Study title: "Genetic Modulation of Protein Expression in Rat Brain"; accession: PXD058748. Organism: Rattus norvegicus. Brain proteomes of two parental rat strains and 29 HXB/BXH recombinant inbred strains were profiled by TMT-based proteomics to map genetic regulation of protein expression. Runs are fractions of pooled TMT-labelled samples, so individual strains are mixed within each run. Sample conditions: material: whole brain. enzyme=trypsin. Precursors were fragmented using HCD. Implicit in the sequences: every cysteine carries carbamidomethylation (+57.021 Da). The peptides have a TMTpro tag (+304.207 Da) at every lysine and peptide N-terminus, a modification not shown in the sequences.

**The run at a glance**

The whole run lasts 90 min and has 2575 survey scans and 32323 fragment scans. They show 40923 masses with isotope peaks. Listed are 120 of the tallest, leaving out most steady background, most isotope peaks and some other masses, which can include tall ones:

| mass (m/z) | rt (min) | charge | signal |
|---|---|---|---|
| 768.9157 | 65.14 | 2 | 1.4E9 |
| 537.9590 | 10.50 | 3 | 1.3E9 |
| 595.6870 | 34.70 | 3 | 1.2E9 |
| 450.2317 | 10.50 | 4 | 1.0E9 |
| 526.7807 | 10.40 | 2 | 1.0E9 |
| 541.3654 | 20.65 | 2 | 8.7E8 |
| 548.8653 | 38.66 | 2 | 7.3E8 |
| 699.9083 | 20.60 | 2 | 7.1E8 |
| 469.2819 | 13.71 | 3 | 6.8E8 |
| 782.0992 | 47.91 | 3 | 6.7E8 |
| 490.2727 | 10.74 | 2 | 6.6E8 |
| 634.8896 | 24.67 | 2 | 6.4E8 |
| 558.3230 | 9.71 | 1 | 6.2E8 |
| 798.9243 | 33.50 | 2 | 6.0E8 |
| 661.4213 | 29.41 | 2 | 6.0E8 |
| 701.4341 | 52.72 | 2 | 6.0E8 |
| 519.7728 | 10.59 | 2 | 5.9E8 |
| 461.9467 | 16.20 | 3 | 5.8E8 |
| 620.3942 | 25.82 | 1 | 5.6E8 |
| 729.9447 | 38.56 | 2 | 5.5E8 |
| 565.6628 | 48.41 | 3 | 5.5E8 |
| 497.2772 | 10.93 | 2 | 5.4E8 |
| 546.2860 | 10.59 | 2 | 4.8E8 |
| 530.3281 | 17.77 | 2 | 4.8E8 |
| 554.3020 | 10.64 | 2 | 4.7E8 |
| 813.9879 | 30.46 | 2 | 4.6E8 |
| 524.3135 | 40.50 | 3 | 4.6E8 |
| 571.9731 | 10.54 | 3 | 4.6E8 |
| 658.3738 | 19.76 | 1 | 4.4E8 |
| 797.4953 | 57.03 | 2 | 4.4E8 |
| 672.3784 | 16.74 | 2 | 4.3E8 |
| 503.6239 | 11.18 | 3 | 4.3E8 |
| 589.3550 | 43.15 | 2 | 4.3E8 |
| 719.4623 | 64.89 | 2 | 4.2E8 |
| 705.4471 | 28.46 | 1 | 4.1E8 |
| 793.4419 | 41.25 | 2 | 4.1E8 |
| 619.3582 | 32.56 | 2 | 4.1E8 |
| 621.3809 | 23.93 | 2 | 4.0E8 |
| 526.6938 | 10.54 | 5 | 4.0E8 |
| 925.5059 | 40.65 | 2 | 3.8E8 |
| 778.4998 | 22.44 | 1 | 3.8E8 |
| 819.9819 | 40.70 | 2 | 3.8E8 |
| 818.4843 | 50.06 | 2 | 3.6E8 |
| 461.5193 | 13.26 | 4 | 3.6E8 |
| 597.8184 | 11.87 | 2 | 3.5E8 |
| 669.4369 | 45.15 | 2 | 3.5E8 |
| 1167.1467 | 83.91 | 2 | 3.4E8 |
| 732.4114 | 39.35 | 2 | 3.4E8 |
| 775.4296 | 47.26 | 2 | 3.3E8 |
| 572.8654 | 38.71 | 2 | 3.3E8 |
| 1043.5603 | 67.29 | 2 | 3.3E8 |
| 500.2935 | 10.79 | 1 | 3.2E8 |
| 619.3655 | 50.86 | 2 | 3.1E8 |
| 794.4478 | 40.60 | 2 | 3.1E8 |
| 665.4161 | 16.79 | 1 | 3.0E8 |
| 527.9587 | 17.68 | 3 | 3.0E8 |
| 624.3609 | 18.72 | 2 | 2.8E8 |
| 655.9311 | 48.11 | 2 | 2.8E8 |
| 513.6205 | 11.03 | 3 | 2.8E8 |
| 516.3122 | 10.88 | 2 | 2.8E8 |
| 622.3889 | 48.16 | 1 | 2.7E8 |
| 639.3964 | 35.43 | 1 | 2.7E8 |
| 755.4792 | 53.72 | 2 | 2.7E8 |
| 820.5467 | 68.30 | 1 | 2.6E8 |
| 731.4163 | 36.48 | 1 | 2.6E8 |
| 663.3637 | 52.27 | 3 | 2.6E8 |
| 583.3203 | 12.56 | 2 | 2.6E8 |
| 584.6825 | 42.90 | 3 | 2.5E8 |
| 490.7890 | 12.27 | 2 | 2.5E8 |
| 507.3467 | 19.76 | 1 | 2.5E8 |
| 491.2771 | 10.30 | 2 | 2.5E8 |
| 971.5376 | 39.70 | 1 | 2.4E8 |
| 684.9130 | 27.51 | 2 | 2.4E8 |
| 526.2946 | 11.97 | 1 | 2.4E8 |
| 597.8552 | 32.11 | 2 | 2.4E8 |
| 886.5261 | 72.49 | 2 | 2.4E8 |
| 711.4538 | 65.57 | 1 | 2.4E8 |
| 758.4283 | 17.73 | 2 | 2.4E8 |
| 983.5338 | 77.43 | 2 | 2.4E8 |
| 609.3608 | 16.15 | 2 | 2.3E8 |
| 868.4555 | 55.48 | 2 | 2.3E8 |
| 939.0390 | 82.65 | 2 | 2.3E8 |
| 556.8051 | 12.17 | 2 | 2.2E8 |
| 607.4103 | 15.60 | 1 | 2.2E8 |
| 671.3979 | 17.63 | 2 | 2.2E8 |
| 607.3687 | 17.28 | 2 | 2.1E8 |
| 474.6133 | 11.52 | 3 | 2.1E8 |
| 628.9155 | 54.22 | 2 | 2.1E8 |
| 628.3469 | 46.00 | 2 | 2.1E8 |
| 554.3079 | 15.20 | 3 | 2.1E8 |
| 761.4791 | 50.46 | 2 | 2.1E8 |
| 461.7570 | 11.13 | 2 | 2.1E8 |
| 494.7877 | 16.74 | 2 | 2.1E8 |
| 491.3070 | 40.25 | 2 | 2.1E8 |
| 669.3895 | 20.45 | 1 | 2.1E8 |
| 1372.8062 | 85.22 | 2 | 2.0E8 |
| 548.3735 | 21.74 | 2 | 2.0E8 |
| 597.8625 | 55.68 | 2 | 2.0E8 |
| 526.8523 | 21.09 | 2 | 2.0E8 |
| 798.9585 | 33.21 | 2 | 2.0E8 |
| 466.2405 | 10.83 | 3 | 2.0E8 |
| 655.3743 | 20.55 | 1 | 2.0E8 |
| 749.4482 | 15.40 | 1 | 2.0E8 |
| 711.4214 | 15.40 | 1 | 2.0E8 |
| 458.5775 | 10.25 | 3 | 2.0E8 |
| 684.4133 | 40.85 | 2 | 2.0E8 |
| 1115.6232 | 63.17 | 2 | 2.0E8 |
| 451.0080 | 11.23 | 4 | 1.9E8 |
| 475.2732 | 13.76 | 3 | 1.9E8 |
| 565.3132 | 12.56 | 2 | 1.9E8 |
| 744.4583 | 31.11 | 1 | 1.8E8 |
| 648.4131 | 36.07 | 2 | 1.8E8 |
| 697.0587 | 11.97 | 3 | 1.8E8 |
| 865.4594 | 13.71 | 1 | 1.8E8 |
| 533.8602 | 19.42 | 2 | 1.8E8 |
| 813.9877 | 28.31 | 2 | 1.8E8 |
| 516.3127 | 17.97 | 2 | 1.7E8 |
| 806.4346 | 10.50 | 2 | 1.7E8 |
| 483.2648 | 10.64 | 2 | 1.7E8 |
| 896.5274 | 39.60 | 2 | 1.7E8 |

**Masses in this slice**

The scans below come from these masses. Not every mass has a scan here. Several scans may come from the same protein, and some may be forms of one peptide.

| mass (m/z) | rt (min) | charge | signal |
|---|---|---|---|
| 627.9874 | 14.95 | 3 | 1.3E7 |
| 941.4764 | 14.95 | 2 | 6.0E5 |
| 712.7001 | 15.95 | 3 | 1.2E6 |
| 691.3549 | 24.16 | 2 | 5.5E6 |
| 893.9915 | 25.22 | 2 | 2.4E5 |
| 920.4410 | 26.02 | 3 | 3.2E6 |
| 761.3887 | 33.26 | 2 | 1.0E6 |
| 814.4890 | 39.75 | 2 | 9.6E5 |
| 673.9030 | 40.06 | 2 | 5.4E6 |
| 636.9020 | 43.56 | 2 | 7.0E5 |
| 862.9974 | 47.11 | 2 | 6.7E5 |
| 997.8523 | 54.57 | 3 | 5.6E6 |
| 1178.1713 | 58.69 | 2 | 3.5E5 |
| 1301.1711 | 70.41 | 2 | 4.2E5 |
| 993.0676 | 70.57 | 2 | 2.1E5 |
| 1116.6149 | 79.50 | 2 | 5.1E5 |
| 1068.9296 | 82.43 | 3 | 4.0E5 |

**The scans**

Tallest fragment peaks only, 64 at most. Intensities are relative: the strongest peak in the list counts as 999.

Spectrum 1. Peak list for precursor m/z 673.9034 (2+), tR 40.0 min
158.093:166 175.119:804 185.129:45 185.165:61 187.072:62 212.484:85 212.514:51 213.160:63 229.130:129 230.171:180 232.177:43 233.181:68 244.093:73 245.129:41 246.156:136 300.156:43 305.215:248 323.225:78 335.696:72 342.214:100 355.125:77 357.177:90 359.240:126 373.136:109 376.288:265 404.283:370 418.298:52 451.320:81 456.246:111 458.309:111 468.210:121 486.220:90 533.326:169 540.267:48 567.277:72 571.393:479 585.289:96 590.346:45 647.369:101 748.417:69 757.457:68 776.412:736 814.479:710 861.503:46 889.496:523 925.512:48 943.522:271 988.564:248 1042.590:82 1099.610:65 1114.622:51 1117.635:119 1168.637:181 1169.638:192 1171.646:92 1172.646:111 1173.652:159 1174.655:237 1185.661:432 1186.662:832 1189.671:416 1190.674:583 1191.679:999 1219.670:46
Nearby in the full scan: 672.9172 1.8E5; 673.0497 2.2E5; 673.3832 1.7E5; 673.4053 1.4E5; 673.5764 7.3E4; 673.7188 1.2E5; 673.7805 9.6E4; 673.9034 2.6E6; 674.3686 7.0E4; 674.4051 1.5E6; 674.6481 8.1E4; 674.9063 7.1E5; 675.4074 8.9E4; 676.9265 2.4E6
Rank 1: VEGGELVIAR
Probability: 0.99
Alternative assignments: none found
Protein: MAGUK p55 subfamily member 2 (Mpp2, D3ZAA9)
Interpreted peaks: 175.119 is y1, 246.156 is y2, 359.240 is y3, 458.309 is y4, 571.393 is y5, 757.457 is y7, 814.479 is y8, 943.522 is y9, 404.283 is b1, 533.326 is b2, 590.346 is b3, 647.369 is b4, 776.412 is b5, 889.496 is b6, 988.564 is b7, 158.093 is y1-NH3, 229.130 is y2-NH3, 342.214 is y3-NH3, 925.512 is y9-H2O, 376.288 is a1, 748.417 is a5, 861.503 is a6, 185.129 is int. IA, 185.165 is int. LV-CO, 187.072 is int. EG, 213.160 is int. LV, 244.093 is int. EGG, 300.156 is int. GEL, 357.177 is int. GGEL, 373.136 is int. EGGE, 305.215 is tag ion

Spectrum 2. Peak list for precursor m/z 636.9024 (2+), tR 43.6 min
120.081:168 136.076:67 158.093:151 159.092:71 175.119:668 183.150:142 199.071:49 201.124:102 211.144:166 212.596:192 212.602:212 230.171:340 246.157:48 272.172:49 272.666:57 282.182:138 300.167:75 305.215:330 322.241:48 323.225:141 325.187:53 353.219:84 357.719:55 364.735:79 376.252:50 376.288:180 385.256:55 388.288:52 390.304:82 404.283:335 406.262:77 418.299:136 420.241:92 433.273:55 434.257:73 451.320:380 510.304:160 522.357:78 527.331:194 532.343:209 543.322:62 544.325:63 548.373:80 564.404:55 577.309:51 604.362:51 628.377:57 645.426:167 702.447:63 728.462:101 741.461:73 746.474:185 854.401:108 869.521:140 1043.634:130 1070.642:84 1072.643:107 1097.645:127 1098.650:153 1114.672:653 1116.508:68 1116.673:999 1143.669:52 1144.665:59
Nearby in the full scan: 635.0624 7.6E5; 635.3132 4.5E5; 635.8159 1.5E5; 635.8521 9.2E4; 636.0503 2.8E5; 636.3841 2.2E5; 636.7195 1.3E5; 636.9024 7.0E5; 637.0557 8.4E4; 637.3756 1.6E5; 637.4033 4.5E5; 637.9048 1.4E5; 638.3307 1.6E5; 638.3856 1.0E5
Rank 1: VQLTPLAAR
Probability: 0.99
Alternative assignments: none found
Protein: Immunoglobulin superfamily containing leucine-rich repeat protein 2 (Islr2, M0R4G0)
Interpreted peaks: 175.119 is y1, 246.157 is y2, 527.331 is y5, 628.377 is y6, 741.461 is y7, 869.521 is y8, 404.283 is b1, 532.343 is b2, 645.426 is b3, 746.474 is b4, 158.093 is y1-NH3, 300.167 is y3-NH3, 510.304 is y5-NH3, 728.462 is b4-H2O, 376.288 is a1, 282.182 is int. PLA, 353.219 is int. PLAA, 305.215 is tag ion

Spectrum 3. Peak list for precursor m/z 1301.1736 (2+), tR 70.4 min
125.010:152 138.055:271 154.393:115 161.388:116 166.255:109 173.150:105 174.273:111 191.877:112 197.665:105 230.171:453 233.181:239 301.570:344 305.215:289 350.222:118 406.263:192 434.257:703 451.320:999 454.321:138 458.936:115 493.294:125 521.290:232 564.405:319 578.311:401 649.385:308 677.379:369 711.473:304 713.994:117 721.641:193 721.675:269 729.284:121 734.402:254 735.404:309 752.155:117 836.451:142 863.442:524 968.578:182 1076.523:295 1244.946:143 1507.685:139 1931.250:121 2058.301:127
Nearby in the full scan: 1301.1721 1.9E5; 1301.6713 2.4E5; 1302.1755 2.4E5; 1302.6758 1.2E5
Rank 1: ESGVGEPDWSGVEAGEFLK
Probability: 0.99
Alternative assignments: none found
Protein: Tankyrase 1 binding protein 1 (Tnks1bp1, D3ZF26)
Interpreted peaks: 451.320 is y1, 564.405 is y2, 711.473 is y3, 968.578 is y6, 434.257 is b1, 521.290 is b2, 578.311 is b3, 677.379 is b4, 734.402 is b5, 863.442 is b6, 406.263 is a1, 493.294 is a2, 649.385 is a4, 305.215 is tag ion

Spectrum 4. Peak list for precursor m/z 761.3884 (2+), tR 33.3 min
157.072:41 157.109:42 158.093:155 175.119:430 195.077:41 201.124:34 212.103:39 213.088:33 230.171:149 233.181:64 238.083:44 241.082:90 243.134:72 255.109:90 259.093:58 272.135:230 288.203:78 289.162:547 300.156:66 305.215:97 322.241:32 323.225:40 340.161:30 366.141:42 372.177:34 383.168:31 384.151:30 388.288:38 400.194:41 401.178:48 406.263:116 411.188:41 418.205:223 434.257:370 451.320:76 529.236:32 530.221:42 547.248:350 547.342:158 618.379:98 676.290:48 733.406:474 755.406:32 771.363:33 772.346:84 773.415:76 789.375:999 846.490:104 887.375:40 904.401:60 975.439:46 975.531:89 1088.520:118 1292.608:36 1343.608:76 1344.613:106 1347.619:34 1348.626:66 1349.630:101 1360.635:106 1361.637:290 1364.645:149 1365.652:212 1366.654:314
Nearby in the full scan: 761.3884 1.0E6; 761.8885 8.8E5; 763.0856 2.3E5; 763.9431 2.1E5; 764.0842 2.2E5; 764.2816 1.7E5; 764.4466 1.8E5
Rank 1: ELADLEEENR
Probability: 0.99
Alternative assignments: none found
Protein: Sperm antigen with calponin homology and coiled-coil domains 1 (Specc1, A0A0G2K5D7)
Interpreted peaks: 175.119 is y1, 289.162 is y2, 418.205 is y3, 547.248 is y4, 676.290 is y5, 789.375 is y6, 904.401 is y7, 975.439 is y8, 1088.520 is y9, 434.257 is b1, 547.342 is b2, 618.379 is b3, 733.406 is b4, 846.490 is b5, 975.531 is b6, 157.109 is y1-H2O, 158.093 is y1-NH3, 272.135 is y2-NH3, 400.194 is y3-H2O, 401.178 is y3-NH3, 529.236 is y4-H2O, 530.221 is y4-NH3, 771.363 is y6-H2O, 772.346 is y6-NH3, 887.375 is y7-NH3, 406.263 is a1, 241.082 is int. EE-H2O, 243.134 is int. LE, 259.093 is int. EE, 300.156 is int. LAD, 372.177 is int. LEE, 305.215 is tag ion

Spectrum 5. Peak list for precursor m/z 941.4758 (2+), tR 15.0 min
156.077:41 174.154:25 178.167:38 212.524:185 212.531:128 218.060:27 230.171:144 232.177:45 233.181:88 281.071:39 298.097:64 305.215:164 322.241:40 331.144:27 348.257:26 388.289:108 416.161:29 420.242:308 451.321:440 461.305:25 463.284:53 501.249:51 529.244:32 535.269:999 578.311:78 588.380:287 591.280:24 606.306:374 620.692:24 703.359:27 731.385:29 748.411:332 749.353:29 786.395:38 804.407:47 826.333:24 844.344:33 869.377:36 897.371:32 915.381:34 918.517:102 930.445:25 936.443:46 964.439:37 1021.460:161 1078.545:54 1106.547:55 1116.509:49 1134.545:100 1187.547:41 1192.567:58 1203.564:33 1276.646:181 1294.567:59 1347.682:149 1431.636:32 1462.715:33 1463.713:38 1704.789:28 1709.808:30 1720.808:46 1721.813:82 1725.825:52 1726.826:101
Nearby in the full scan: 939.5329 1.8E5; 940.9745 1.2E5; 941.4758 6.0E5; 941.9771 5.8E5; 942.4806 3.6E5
Rank 1: DDAPTCGICHK
Probability: 0.99
Alternative assignments: none found
Protein: Regulating synaptic membrane exocytosis protein 1 (Rims1, Q9JIR4)
Interpreted peaks: 451.321 is y1, 588.380 is y2, 748.411 is y3, 918.517 is y5, 1078.545 is y6, 1276.646 is y8, 1347.682 is y9, 1462.715 is y10, 420.242 is b1, 535.269 is b2, 606.306 is b3, 703.359 is b4, 804.407 is b5, 964.439 is b6, 1021.460 is b7, 1134.545 is b8, 1294.567 is b9, 1431.636 is b10, 731.385 is y3-NH3, 786.395 is b5-H2O, 578.311 is a3, 936.443 is a6, 1106.547 is a8, 218.060 is int. CG, 298.097 is int. CH, 331.144 is int. CGI, 416.161 is int. PTCG, 529.244 is int. PTCGI, 305.215 is tag ion, 1463.713 is y10 iso1

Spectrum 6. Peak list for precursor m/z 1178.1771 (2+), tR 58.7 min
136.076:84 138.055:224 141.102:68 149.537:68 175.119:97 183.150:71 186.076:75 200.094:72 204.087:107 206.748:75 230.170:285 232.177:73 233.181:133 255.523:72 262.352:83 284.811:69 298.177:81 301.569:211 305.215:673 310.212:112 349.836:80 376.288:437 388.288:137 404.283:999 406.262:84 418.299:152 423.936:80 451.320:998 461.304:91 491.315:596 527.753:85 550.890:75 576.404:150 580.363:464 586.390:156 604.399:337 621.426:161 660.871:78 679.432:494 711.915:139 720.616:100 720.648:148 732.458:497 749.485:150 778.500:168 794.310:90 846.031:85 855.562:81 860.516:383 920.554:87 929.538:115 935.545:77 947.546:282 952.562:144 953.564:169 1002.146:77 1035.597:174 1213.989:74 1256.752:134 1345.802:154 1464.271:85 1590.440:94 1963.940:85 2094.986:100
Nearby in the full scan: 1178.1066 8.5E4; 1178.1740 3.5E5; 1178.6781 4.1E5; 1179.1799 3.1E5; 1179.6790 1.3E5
Rank 1: VSLQQSPLVM(ox)SSVVEK
Probability: 0.99
Alternative assignments: none found
Protein: Protein piccolo (Pclo, Q9JKS6)
Interpreted peaks: 451.320 is y1, 580.363 is y2, 679.432 is y3, 778.500 is y4, 952.562 is y6, 404.283 is b1, 491.315 is b2, 604.399 is b3, 732.458 is b4, 860.516 is b5, 947.546 is b6, 1256.752 is b9, 935.545 is y6-NH3, 1035.597 is y7-CH4SO, 586.390 is b3-H2O, 929.538 is b6-H2O, 376.288 is a1, 576.404 is a3, 298.177 is int. SPL, 310.212 is int. PLV, 305.215 is tag ion, 953.564 is y6 iso1

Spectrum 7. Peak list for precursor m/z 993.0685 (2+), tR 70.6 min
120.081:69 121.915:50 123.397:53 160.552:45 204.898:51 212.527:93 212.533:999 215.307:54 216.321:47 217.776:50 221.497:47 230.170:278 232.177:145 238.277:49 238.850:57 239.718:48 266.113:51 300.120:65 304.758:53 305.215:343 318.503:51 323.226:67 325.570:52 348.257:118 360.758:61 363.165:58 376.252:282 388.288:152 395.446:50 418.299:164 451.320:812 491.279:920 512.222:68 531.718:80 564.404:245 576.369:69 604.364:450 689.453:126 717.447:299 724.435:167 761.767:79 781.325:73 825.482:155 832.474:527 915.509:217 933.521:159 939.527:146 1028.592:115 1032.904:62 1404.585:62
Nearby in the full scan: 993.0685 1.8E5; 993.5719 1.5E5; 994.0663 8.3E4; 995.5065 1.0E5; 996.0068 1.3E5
Rank 1: ADLLDTINTCIK
Probability: 0.99
Alternative assignments: none found
Protein: Phosphodiesterase (Pde8b, A0A8I5ZTX5)
Interpreted peaks: 451.320 is y1, 564.404 is y2, 724.435 is y3, 825.482 is y4, 939.527 is y5, 376.252 is b1, 491.279 is b2, 604.364 is b3, 717.447 is b4, 832.474 is b5, 933.521 is b6, 915.509 is b6-H2O, 1028.592 is b7-H2O, 348.257 is a1, 576.369 is a3, 689.453 is a4, 305.215 is tag ion

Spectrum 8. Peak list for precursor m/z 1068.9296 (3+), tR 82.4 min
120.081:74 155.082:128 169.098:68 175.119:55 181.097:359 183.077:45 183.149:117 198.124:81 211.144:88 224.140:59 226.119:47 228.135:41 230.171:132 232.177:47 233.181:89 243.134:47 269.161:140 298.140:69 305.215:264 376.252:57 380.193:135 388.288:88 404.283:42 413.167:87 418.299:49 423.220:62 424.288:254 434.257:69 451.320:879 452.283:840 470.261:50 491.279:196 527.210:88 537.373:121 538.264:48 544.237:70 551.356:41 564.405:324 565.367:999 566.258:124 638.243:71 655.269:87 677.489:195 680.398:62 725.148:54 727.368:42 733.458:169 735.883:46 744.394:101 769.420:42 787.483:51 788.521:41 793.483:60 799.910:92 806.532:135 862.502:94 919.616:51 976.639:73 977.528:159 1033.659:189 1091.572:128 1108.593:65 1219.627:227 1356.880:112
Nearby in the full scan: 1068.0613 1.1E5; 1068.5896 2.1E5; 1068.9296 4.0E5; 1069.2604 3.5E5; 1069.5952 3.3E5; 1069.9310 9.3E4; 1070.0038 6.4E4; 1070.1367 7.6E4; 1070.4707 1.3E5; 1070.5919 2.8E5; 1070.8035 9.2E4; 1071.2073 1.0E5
Rank 1: FLPAEDNQPM(ox)AQGEPLLGGLELIK
Probability: 0.90
Alternative assignments: none found
Protein: Carboxyl-terminal PDZ ligand of neuronal nitric oxide synthase protein (Nos1ap, O54960)
Interpreted peaks: 451.320 is y1, 564.405 is y2, 677.489 is y3, 806.532 is y4, 919.616 is y5, 976.639 is y6, 1033.659 is y7, 1356.880 is y10, 452.283 is b1, 565.367 is b2, 733.458 is b4, 862.502 is b5, 977.528 is b6, 1091.572 is b7, 1219.627 is b8, 788.521 is y4-H2O, 424.288 is a1, 537.373 is a2, 169.098 is int. PA, 183.149 is int. LP-CO, 198.124 is int. QP-CO, 211.144 is int. LP, 226.119 is int. QP, 228.135 is int. LGG, 243.134 is int. LE, 298.140 is int. PAE, 413.167 is int. PAED, 527.210 is int. PAEDN, 551.356 is int. PLLGGL, 655.269 is int. PAEDNQ, 120.081 is imm F, 305.215 is tag ion

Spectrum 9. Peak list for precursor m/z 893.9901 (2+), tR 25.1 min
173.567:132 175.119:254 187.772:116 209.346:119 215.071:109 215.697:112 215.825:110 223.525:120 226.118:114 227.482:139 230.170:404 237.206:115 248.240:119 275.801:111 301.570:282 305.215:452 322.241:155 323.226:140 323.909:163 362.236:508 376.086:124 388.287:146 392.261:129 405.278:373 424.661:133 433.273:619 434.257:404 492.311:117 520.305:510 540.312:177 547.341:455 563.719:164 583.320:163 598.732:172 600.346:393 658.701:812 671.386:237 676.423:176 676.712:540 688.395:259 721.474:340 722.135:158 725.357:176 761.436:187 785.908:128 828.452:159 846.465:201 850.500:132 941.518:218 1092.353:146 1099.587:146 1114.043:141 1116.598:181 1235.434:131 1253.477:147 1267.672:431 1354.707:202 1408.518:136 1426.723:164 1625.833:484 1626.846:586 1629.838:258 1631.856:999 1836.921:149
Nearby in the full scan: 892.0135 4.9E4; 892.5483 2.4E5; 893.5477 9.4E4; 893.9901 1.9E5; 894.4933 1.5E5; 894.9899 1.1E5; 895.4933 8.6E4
Rank 1: GASPASAAAQAPGASLR
Probability: 0.99
Alternative assignments: none found
Protein: Testis development-related protein (Tdrp, Q498E2)
Interpreted peaks: 175.119 is y1, 600.346 is y6, 671.386 is y7, 941.518 is y10, 1099.587 is y12, 1267.672 is y14, 1354.707 is y15, 362.236 is b1, 433.273 is b2, 520.305 is b3, 688.395 is b5, 846.465 is b7, 1116.598 is b10, 583.320 is y6-NH3, 828.452 is b7-H2O, 405.278 is a2, 492.311 is a3, 226.118 is int. APG, 305.215 is tag ion

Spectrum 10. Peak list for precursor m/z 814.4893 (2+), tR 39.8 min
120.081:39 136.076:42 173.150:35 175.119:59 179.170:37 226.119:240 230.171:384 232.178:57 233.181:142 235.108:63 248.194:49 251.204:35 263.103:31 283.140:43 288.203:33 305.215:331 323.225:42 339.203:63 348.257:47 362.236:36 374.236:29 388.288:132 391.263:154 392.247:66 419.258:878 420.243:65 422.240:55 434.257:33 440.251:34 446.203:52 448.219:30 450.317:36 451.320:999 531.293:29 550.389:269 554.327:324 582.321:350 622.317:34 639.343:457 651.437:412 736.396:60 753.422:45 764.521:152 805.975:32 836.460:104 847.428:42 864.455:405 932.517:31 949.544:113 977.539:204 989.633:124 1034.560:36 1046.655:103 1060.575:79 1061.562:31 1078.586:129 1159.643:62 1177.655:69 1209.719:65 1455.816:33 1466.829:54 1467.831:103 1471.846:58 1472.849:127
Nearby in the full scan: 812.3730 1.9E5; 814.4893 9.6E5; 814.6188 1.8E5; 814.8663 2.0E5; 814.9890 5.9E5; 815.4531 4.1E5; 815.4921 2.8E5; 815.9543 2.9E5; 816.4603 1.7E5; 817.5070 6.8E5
Rank 1: NYGPQITVK
Probability: 0.99
Alternative assignments: none found
Protein: HECT and RLD domain containing E3 ubiquitin protein ligase family member 1 (Herc1, A0A0G2JTT6)
Interpreted peaks: 451.320 is y1, 550.389 is y2, 651.437 is y3, 764.521 is y4, 989.633 is y6, 1046.655 is y7, 1209.719 is y8, 419.258 is b1, 582.321 is b2, 639.343 is b3, 736.396 is b4, 864.455 is b5, 977.539 is b6, 1078.586 is b7, 1177.655 is b8, 622.317 is b3-NH3, 847.428 is b5-NH3, 1060.575 is b7-H2O, 1061.562 is b7-NH3, 1159.643 is b8-H2O, 391.263 is a1, 554.327 is a2, 836.460 is a5, 949.544 is a6, 805.975 is precursor-NH3++, 226.119 is int. PQ, 283.140 is int. GPQ, 339.203 is int. PQI, 440.251 is int. PQIT, 446.203 is int. YGPQ, 136.076 is imm Y, 305.215 is tag ion

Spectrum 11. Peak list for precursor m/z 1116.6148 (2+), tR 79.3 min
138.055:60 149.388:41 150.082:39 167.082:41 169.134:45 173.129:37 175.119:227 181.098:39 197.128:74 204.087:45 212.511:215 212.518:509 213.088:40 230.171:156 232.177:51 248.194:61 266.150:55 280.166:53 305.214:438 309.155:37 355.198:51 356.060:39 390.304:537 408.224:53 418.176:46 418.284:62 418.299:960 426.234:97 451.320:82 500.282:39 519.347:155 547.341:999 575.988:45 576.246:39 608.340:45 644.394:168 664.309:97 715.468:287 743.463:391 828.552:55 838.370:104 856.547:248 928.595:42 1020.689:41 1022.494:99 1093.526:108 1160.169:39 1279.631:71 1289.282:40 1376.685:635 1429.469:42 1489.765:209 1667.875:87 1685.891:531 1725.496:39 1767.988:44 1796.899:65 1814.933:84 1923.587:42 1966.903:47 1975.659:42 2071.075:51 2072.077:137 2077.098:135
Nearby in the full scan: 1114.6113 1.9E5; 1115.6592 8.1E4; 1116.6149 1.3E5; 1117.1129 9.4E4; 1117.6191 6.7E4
Rank 1: LEPVLPSVAALSSAGTMER
Probability: 0.99
Alternative assignments: none found
Protein: Arf-GAP with coiled-coil, ANK repeat and PH domain-containing protein (Acap3, A0A8I6A5L6)
Interpreted peaks: 175.119 is y1, 664.309 is y6, 838.370 is y8, 1022.494 is y10, 1093.526 is y11, 1279.631 is y13, 1376.685 is y14, 1489.765 is y15, 1685.891 is y17, 1814.933 is y18, 418.299 is b1, 547.341 is b2, 644.394 is b3, 743.463 is b4, 856.547 is b5, 418.176 is y3-NH3, 576.246 is y5-NH3, 1667.875 is y17-H2O, 390.304 is a1, 519.347 is a2, 715.468 is a4, 828.552 is a5, 169.134 is int. PV-CO, 197.128 is int. PV, 355.198 is int. PSVA, 426.234 is int. PSVAA, 305.214 is tag ion

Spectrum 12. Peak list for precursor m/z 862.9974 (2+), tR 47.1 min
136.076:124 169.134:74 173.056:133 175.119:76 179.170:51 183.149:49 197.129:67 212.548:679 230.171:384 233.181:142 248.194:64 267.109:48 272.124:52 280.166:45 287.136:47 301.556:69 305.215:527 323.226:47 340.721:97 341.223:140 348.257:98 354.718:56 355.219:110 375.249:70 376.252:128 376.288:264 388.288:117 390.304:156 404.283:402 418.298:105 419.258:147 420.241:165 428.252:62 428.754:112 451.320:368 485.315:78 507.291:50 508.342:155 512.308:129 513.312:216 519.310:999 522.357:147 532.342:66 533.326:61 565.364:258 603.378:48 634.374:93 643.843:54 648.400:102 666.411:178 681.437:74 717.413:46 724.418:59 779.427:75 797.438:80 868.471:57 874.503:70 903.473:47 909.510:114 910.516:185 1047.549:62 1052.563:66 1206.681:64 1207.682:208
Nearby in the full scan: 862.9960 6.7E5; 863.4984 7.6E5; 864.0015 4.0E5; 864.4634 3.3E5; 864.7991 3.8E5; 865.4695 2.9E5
Rank 1: VDPTVGWTGGK
Probability: 0.99
Alternative assignments: none found
Protein: Cleavage and polyadenylation specific factor 1 (Cpsf1, A0A0G2JYV2)
Interpreted peaks: 451.320 is y1, 508.342 is y2, 565.364 is y3, 666.411 is y4, 909.510 is y6, 1206.681 is y9, 404.283 is b1, 519.310 is b2, 717.413 is b4, 648.400 is y4-H2O, 376.288 is a1, 305.215 is tag ion

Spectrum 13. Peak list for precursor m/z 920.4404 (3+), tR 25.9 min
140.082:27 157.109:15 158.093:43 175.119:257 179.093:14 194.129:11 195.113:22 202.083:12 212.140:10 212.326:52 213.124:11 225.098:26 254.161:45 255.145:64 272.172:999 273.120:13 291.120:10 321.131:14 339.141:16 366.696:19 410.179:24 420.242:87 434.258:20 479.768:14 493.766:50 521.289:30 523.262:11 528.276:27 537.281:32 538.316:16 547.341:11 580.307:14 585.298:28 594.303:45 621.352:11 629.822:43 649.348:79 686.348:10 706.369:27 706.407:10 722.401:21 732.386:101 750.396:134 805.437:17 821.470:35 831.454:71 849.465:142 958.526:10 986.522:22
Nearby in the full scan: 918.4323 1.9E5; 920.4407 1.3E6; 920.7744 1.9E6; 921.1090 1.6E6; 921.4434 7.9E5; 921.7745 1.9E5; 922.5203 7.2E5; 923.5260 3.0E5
Rank 1: DTQTVHSNALNEDTQDELGDPR
Probability: 0.99
Alternative assignments: none found
Protein: Alpha-2-macroglobulin receptor-associated protein (Lrpap1, Q99068)
Interpreted peaks: 175.119 is y1, 272.172 is y2, 686.348 is y6, 420.242 is b1, 521.289 is b2, 649.348 is b3, 750.396 is b4, 849.465 is b5, 986.522 is b6, 493.766 is b6++, 537.281 is b7++, 594.303 is b8++, 629.822 is b9++, 157.109 is y1-H2O, 158.093 is y1-NH3, 254.161 is y2-H2O, 255.145 is y2-NH3, 732.386 is b4-H2O, 831.454 is b5-H2O, 528.276 is b7-H2O++, 585.298 is b8-H2O++, 621.352 is a3, 722.401 is a4, 821.470 is a5, 958.526 is a6, 202.083 is int. SN, 225.098 is int. HS, 273.120 is int. SNA, 321.131 is int. HSN-H2O, 339.141 is int. HSN, 410.179 is int. HSNA

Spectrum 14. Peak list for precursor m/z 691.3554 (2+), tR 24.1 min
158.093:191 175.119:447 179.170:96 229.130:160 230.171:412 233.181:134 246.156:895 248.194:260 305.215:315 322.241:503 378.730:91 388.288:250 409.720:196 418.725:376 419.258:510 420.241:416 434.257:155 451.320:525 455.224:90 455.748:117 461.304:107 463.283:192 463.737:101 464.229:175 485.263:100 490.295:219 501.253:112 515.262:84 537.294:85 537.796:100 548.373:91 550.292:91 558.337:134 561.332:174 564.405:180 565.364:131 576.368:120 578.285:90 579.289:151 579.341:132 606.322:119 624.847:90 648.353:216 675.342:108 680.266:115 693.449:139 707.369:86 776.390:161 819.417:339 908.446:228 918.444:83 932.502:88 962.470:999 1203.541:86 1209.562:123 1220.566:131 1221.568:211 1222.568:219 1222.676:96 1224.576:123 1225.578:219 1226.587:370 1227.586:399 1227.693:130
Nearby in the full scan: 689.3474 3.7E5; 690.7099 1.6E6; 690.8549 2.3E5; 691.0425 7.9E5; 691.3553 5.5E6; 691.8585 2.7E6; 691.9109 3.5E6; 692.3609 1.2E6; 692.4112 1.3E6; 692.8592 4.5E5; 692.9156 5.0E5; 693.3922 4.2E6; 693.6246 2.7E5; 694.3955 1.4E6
Rank 1: DWTSNVEAR
Probability: 0.99
Alternative assignments: none found
Protein: Tankyrase 1 binding protein 1 (Tnks1bp1, D3ZF26)
Interpreted peaks: 175.119 is y1, 246.156 is y2, 675.342 is y6, 776.390 is y7, 962.470 is y8, 420.241 is b1, 606.322 is b2, 707.369 is b3, 908.446 is b5, 158.093 is y1-NH3, 229.130 is y2-NH3, 305.215 is tag ion

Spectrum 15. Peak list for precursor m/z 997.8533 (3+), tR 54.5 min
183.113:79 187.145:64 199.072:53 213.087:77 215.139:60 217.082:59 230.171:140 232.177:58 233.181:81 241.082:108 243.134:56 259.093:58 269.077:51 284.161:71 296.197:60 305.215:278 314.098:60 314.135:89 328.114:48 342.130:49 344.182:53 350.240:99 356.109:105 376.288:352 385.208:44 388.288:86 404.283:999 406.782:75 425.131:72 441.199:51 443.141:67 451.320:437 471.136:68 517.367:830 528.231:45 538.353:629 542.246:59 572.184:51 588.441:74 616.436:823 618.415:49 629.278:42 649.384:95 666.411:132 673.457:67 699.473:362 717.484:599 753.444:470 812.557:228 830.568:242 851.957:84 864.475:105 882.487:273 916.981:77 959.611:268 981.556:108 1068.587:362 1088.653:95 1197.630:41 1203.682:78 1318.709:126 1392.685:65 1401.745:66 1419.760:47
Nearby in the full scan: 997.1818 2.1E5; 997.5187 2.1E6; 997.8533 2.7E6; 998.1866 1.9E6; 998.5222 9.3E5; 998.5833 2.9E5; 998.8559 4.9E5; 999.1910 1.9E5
Rank 1: VLVTIEEDDTVM(ox)EESVESQSK
Probability: 0.90
Alternative assignments: none found
Protein: N-acetylneuraminic acid synthase (Sialic acid synthase) (Predicted), isoform CRA_b (Nans_predicted, A6IJC3)
Interpreted peaks: 451.320 is y1, 538.353 is y2, 666.411 is y3, 753.444 is y4, 882.487 is y5, 981.556 is y6, 1068.587 is y7, 1197.630 is y8, 404.283 is b1, 517.367 is b2, 616.436 is b3, 717.484 is b4, 830.568 is b5, 959.611 is b6, 1088.653 is b7, 1203.682 is b8, 1318.709 is b9, 1419.760 is b10, 649.384 is y3-NH3, 864.475 is y5-H2O, 699.473 is b4-H2O, 812.557 is b5-H2O, 1401.745 is b10-H2O, 376.288 is a1, 588.441 is a3, 187.145 is int. TI-CO, 199.072 is int. DT-H2O, 215.139 is int. TI, 217.082 is int. DT, 241.082 is int. EE-H2O, 243.134 is int. IE, 259.093 is int. EE, 344.182 is int. TIE, 305.215 is tag ion

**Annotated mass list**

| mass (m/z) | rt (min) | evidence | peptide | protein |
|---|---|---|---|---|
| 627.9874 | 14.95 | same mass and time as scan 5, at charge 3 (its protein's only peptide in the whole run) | DDAPTCGICHK | Rims1 (rests on one peptide) |
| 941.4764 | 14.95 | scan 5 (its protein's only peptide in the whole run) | DDAPTCGICHK | Rims1 (rests on one peptide) |
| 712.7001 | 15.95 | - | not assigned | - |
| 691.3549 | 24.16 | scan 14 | DWTSNVEAR | Tnks1bp1 |
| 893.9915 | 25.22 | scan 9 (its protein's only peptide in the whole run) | GASPASAAAQAPGASLR | Tdrp (rests on one peptide) |
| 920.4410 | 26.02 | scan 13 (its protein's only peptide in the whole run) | DTQTVHSNALNEDTQDELGDPR | Lrpap1 (rests on one peptide) |
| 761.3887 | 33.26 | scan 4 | ELADLEEENR | Specc1 |
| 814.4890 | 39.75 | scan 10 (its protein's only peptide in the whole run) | NYGPQITVK | Herc1 (rests on one peptide) |
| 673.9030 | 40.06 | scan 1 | VEGGELVIAR | Mpp2 |
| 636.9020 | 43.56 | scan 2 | VQLTPLAAR | Islr2 |
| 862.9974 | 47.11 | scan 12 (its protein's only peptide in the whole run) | VDPTVGWTGGK | Cpsf1 (rests on one peptide) |
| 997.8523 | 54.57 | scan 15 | VLVTIEEDDTVM(ox)EESVESQSK | N-acetylneuraminic acid synthase (Sialic acid synthase) (Predicted), isoform CRA_b (A6IJC3) |
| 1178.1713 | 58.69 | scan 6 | VSLQQSPLVM(ox)SSVVEK | Pclo |
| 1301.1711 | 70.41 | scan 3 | ESGVGEPDWSGVEAGEFLK | Tnks1bp1 |
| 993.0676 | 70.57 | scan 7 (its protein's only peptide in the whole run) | ADLLDTINTCIK | Pde8b (rests on one peptide) |
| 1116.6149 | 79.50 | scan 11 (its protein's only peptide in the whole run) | LEPVLPSVAALSSAGTMER | Acap3 (rests on one peptide) |
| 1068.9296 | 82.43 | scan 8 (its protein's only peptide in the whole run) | FLPAEDNQPM(ox)AQGEPLLGGLELIK | Nos1ap (rests on one peptide) |

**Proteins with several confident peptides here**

- Scans 3 and 14: 2 peptides of Tankyrase 1 binding protein 1 (Tnks1bp1, D3ZF26). These scans cover residues 1204-1212 and 1230-1248 of its 1705 residues.